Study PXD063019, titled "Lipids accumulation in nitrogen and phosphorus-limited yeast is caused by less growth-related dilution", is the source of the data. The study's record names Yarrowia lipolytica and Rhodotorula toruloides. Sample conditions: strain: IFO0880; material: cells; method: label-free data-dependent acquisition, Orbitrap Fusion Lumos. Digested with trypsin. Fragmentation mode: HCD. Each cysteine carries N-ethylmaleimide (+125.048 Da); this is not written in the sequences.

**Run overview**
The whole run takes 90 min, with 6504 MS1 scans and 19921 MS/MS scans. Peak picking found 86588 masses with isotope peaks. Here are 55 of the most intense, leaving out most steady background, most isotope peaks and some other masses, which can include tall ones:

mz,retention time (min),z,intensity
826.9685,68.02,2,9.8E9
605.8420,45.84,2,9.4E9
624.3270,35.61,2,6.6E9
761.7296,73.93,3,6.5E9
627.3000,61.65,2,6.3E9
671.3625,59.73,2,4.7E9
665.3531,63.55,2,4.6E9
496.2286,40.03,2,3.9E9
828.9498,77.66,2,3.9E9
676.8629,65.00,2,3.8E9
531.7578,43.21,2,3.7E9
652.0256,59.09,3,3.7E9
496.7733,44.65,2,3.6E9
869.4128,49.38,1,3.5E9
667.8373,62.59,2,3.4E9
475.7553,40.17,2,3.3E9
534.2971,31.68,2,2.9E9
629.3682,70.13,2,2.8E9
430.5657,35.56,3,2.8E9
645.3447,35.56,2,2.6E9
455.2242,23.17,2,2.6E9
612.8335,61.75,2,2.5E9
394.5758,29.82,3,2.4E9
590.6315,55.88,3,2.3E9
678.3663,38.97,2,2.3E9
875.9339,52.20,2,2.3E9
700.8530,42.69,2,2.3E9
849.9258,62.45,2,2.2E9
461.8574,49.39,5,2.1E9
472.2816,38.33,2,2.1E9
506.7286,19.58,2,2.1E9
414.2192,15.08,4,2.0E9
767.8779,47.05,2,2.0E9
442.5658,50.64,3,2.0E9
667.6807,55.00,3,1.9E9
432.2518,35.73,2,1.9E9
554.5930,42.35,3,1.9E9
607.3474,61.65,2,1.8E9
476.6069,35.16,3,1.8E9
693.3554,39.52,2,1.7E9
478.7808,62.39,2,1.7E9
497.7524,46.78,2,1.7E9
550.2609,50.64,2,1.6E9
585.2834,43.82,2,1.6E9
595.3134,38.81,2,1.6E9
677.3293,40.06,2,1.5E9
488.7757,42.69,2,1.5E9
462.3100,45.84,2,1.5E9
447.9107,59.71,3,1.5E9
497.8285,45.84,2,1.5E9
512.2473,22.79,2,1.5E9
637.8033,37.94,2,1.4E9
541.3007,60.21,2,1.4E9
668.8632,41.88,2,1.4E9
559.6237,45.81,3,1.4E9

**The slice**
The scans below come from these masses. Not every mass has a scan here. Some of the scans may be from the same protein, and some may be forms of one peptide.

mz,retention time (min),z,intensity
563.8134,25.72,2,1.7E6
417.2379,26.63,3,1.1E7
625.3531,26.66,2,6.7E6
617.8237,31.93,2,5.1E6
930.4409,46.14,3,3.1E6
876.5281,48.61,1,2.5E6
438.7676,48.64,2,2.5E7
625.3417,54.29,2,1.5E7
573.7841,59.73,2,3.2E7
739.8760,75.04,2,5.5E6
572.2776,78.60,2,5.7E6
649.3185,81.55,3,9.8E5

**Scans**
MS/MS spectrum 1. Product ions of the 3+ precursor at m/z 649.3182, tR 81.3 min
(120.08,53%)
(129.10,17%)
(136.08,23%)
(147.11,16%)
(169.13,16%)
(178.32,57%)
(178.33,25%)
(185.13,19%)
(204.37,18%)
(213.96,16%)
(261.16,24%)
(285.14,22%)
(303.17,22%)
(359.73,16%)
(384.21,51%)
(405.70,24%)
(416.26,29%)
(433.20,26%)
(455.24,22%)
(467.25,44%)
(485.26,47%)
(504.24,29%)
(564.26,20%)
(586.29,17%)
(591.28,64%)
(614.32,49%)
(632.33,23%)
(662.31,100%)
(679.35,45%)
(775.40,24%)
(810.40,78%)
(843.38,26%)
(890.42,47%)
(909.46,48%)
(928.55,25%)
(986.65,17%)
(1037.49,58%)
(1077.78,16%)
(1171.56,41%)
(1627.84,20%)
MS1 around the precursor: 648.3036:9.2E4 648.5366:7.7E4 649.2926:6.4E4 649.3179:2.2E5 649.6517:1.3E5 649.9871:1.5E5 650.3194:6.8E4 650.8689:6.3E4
Fragment matches: 120.08 = F immonium, 129.10 = y1-H2O, 147.11 = y1, 185.13 = internal-IA, 261.16 = y3, 405.70 = b9 2+, 433.20 = y5, 455.24 = b10 2+, 504.24 = y6, 586.29 = b12 2+, 591.28 = y7, 662.31 = y8, 679.35 = b8, 775.40 = y9, 810.40 = b9, 890.42 = y10, 909.46 = b10, 1037.49 = y11, 1171.56 = b12
Possible peptides:
#1 GHGGVISAMVFDIASAGDGGK	almost certain, 99%

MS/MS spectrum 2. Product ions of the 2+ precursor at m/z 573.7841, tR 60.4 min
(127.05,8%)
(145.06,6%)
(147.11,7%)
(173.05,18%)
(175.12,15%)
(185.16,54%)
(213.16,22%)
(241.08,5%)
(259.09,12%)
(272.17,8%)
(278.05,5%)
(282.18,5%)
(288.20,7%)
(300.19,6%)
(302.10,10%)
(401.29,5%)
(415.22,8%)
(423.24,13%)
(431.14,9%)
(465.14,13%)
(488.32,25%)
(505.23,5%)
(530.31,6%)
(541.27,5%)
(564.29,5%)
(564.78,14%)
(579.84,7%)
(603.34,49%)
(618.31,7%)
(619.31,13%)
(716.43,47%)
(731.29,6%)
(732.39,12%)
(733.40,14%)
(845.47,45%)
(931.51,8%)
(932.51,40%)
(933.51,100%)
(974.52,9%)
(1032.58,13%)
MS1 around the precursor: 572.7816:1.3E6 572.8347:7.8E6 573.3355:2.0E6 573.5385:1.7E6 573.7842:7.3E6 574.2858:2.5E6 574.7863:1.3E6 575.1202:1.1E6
Fragment matches: 145.06 = a2, 173.05 = b2, 175.12 = y1, 241.08 = internal-EE-H2O, 259.09 = internal-EE, 288.20 = y2, 302.10 = b3, 401.29 = y3, 423.24 = y7 2+, 431.14 = b4, 488.32 = y4, 564.78 = precursor-H2O 2+, 603.34 = y5, 716.43 = y6, 845.47 = y7, 974.52 = y8
Possible peptides:
#1 GDEELDSLIR	almost certain, 99%
Likely co-fragmented peptide: IVSLILNDEK/2 at m/z 572.33, with 147.11 = y1, 213.16 = b2, 300.19 = b3, 505.23 = y4, 618.31 = y5, 931.51 = y8

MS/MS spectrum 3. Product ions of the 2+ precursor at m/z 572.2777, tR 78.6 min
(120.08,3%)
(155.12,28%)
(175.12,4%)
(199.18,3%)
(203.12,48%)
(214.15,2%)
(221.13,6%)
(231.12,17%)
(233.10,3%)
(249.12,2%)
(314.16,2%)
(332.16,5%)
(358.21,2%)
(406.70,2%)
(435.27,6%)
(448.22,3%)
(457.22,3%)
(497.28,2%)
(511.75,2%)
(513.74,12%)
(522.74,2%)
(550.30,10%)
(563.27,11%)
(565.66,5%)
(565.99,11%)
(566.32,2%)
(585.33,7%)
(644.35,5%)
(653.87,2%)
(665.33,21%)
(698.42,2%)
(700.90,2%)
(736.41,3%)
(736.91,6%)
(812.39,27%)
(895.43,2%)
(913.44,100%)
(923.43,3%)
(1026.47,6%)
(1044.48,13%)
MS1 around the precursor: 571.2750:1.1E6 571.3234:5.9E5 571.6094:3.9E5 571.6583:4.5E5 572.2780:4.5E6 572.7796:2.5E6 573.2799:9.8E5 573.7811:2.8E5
Fragment matches: 120.08 = F immonium, 175.12 = y1, 203.12 = a2, 221.13 = internal-TF-CO, 231.12 = b2, 233.10 = internal-MT, 249.12 = internal-TF, 314.16 = b3-H2O, 332.16 = b3, 406.70 = y6 2+, 435.27 = y3, 448.22 = y7-H2O 2+, 457.22 = y7 2+, 513.74 = y8-H2O 2+, 522.74 = y8 2+, 550.30 = y4, 563.27 = precursor-H2O 2+, 665.33 = y5, 812.39 = y6, 895.43 = y7-H2O, 913.44 = y7, 1026.47 = y8-H2O, 1044.48 = y8
Possible peptides:
#1 VMTFDDFLR	almost certain, 99%

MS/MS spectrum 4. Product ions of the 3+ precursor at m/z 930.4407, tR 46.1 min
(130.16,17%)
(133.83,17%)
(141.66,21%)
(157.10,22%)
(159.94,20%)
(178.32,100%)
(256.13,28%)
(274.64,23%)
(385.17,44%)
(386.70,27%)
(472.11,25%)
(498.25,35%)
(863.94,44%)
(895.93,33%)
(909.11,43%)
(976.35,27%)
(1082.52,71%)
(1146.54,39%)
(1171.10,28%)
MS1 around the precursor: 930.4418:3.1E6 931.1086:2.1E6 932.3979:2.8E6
Fragment matches: 157.10 = a2, 256.13 = b3, 385.17 = b4, 498.25 = b5, 863.94 = y17-CH4SO 2+, 895.93 = y17 2+, 909.11 = precursor-CH4SO 3+, 1082.52 = y21 2+, 1146.54 = y22 2+
Possible peptides:
#1 SPAELQGGQMPIGKPM[Oxidation]NPM[Oxidation]GAPQVHQG	about even, 55%

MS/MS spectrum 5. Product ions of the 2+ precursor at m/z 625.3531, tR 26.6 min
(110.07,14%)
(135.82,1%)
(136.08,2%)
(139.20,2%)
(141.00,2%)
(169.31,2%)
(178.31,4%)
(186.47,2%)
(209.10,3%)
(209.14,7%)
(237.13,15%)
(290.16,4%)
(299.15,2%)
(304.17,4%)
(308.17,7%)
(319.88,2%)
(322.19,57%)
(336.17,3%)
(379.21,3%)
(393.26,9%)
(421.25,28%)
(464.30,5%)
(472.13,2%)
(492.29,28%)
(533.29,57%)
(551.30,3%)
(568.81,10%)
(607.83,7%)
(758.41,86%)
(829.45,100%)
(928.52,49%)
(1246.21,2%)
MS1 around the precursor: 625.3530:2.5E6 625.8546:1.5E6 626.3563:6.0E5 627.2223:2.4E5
Fragment matches: 110.07 = H immonium, 209.10 = internal-AH, 209.14 = internal-HV-CO, 237.13 = internal-HV, 308.17 = internal-AHV, 322.19 = b3, 379.21 = internal-AHVA, 393.26 = a4, 421.25 = b4, 464.30 = a5, 492.29 = b5, 533.29 = y10 2+, 568.81 = y11 2+, 758.41 = y7, 829.45 = y8, 928.52 = y9
Possible peptides:
#1 LAHVAPTAVSQR	highly likely, 90%

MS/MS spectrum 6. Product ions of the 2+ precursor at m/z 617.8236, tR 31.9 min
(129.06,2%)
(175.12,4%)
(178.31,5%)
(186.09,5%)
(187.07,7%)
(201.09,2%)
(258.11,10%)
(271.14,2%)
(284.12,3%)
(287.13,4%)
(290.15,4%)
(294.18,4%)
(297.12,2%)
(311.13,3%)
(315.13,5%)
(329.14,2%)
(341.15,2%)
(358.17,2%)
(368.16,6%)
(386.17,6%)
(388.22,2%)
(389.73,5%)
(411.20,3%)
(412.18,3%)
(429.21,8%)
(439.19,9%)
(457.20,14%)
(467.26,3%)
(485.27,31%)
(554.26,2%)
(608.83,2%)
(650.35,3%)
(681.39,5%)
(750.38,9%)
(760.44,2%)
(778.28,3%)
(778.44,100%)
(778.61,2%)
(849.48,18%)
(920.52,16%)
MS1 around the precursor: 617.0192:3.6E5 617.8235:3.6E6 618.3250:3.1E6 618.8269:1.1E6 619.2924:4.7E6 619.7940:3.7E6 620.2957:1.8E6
Fragment matches: 129.06 = b2, 186.09 = b3, 187.07 = internal-GE, 201.09 = internal-EA, 258.11 = internal-AGE, 287.13 = a4, 294.18 = internal-PPV, 297.12 = b4-H2O, 315.13 = b4, 329.14 = internal-AGEA, 358.17 = a5, 368.16 = b5-H2O, 386.17 = b5, 388.22 = y4, 389.73 = y8 2+, 429.21 = a6, 439.19 = b6-H2O, 457.20 = b6, 467.26 = y5-H2O, 485.27 = y5, 554.26 = b7, 681.39 = y7, 750.38 = b9, 760.44 = y8-H2O, 778.44 = y8, 849.48 = y9, 920.52 = y10
Possible peptides:
#1 GAGEAAPPVPGPSK	highly likely, 90%

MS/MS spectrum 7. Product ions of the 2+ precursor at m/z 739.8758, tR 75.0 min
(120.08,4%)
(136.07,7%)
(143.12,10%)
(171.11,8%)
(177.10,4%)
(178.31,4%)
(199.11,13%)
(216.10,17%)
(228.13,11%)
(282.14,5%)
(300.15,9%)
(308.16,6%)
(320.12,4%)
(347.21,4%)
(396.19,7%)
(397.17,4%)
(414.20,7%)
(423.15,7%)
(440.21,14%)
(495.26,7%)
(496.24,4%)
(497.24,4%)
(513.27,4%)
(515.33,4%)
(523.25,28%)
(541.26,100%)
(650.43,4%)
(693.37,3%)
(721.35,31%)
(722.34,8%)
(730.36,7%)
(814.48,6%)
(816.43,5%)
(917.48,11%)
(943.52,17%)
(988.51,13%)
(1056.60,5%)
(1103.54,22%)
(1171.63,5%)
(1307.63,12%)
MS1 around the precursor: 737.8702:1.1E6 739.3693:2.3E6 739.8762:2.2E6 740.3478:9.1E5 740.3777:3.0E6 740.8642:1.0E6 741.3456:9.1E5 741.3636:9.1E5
Fragment matches: 136.07 = Y immonium, 423.15 = b4, 515.33 = y4, 814.48 = y7, 943.52 = y8, 1056.60 = y9, 1171.63 = y10
Possible peptides:
#1 SGYDIEDALILNR	highly likely, 90%

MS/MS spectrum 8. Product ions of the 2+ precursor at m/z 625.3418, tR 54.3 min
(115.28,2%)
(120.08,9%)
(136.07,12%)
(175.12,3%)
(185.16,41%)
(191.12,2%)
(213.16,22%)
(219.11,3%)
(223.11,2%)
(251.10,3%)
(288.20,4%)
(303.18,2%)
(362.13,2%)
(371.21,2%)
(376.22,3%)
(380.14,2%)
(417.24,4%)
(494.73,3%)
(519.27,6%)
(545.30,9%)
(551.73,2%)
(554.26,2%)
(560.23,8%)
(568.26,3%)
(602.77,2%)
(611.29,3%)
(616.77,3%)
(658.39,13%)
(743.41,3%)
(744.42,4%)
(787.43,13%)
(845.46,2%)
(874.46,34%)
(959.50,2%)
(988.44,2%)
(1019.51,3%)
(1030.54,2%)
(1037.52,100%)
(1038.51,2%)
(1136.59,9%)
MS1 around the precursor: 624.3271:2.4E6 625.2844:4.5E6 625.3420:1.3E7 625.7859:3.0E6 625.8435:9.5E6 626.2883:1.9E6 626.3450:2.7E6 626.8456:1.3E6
Fragment matches: 136.07 = Y immonium, 175.12 = y1, 185.16 = a2, 213.16 = b2, 223.11 = internal-YS-CO, 251.10 = internal-YS, 288.20 = y2, 362.13 = internal-YSE-H2O, 376.22 = b3, 380.14 = internal-YSE, 417.24 = y3, 519.27 = y8 2+, 545.30 = y4, 658.39 = y5, 787.43 = y6, 874.46 = y7, 1019.51 = y8-H2O, 1037.52 = y8, 1136.59 = y9
Possible peptides:
#1 IVYSEIQELR	almost certain, 99%

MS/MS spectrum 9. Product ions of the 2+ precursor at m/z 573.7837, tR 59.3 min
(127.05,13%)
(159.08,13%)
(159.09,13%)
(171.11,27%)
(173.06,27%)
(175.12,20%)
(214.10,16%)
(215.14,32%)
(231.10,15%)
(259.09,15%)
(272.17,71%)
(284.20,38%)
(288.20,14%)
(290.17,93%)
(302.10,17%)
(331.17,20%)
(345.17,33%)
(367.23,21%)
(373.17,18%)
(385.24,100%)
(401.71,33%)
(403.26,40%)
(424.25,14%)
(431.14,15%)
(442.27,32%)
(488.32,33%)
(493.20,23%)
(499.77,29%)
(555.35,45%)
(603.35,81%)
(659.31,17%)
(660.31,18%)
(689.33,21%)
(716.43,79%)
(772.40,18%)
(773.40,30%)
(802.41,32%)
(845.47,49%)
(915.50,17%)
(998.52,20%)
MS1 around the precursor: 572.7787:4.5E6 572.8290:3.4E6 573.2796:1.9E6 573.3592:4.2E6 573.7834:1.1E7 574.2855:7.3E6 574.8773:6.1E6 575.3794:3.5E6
The same precursor as scan 2. Shared peaks include scan 2's b3, b4, y1, y2, y4, y5, y6 and y7.
Fragment matches: 173.06 = b2, 175.12 = y1, 288.20 = y2, 302.10 = b3, 431.14 = b4, 488.32 = y4, 603.35 = y5, 716.43 = y6, 845.47 = y7
Possible peptides:
#1 GDEELDSLIR	almost certain, 99%

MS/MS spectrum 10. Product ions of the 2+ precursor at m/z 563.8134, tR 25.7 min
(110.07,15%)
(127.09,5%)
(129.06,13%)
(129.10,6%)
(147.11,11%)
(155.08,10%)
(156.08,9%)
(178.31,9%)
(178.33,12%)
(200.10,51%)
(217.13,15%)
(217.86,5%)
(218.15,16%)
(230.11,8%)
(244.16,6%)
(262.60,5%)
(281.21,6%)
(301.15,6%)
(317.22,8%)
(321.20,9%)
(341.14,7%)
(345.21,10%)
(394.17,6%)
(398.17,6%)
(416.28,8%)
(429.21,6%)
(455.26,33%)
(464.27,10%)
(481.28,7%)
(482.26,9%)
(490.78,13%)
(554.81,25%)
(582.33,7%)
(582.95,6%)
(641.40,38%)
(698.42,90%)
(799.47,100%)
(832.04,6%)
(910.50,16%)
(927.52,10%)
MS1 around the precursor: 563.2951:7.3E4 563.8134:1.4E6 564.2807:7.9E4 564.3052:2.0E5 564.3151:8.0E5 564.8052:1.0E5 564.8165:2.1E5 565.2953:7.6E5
Fragment matches: 127.09 = internal-GP-CO, 129.06 = b2, 129.10 = y1-H2O, 147.11 = y1, 155.08 = internal-GP, 200.10 = b3, 218.15 = y2, 230.11 = internal-QT, 301.15 = internal-AQT, 317.22 = y3, 321.20 = y7 2+, 416.28 = y4, 429.21 = b5, 455.26 = y10-H2O 2+, 464.27 = y10 2+, 490.78 = y11-H2O 2+, 554.81 = precursor-H2O 2+, 641.40 = y7, 698.42 = y8, 799.47 = y9, 910.50 = y10-NH3, 927.52 = y10
Possible peptides:
#1 GAAQTGPGAVVAK	almost certain, 99%

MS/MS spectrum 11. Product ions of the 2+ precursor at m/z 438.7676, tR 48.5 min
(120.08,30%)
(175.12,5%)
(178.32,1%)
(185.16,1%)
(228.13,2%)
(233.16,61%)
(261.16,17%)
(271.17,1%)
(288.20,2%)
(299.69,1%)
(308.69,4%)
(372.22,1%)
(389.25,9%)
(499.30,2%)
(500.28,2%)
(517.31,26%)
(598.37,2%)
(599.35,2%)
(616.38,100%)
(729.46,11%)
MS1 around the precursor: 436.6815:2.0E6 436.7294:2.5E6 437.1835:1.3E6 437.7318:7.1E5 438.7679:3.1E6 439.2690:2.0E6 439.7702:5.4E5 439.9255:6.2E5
Fragment matches: 120.08 = F immonium, 175.12 = y1, 228.13 = internal-VQ, 233.16 = a2, 261.16 = b2, 271.17 = y2-NH3, 288.20 = y2, 299.69 = y5-H2O 2+, 308.69 = y5 2+, 372.22 = y3-NH3, 389.25 = y3, 499.30 = y4-H2O, 500.28 = y4-NH3, 517.31 = y4, 598.37 = y5-H2O, 599.35 = y5-NH3, 616.38 = y5, 729.46 = y6
Possible peptides:
#1 FIVQTIR	almost certain, 99%

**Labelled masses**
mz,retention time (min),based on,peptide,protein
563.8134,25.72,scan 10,GAAQTGPGAVVAK,Armadillo-type fold (A0A0K3CFC4)
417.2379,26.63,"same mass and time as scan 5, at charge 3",LAHVAPTAVSQR,Armadillo-type fold (A0A0K3CFC4)
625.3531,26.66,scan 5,LAHVAPTAVSQR,Armadillo-type fold (A0A0K3CFC4)
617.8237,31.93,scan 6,GAGEAAPPVPGPSK,-
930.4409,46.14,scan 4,SPAELQGGQMPIGKPM[Oxidation]NPM[Oxidation]GAPQVHQG (uncertain),"Histone H2A (A0A061B3Q8), if the peptide is right"
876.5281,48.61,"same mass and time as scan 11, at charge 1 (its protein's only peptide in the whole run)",FIVQTIR,"mannan endo-1,4-beta-mannosidase (A0A0K3CTR6) (rests on one peptide)"
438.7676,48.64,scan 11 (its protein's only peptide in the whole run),FIVQTIR,"mannan endo-1,4-beta-mannosidase (A0A0K3CTR6) (rests on one peptide)"
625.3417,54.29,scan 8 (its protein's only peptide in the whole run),IVYSEIQELR,Uncharacterized protein (A0A0K3CMK6) (rests on one peptide)
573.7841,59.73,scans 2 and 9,GDEELDSLIR,Histone H2A (A0A061B3Q8)
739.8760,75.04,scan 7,SGYDIEDALILNR,DNA-directed RNA polymerase subunit beta (A0A0K3CNJ3)
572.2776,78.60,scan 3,VMTFDDFLR,DNA-directed RNA polymerase subunit beta (A0A0K3CNJ3)
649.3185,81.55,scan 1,GHGGVISAMVFDIASAGDGGK,BY PROTMAP: gi|472586778|gb|EMS24297.1| U3 small nucleolar RNA-associated protein 13 [Rhodosporidium toruloides NP11] gi|647398191|emb|CDR41850.1| RHTO0S06e07074g1_1 [Rhodosporidium toruloides] (A0A0K3CG26)

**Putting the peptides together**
- Scans 3 and 7: 2 peptides of DNA-directed RNA polymerase subunit beta (FGENESH: predicted gene_13.239, A0A0K3CNJ3). These scans cover residues 791-799 and 920-932 of its 1310 residues.
- Scans 5 and 10: 2 peptides of Armadillo-type fold (FGENESH: predicted gene_6.8, A0A0K3CFC4). These scans cover residues 852-864 and 1193-1204 of its 1290 residues.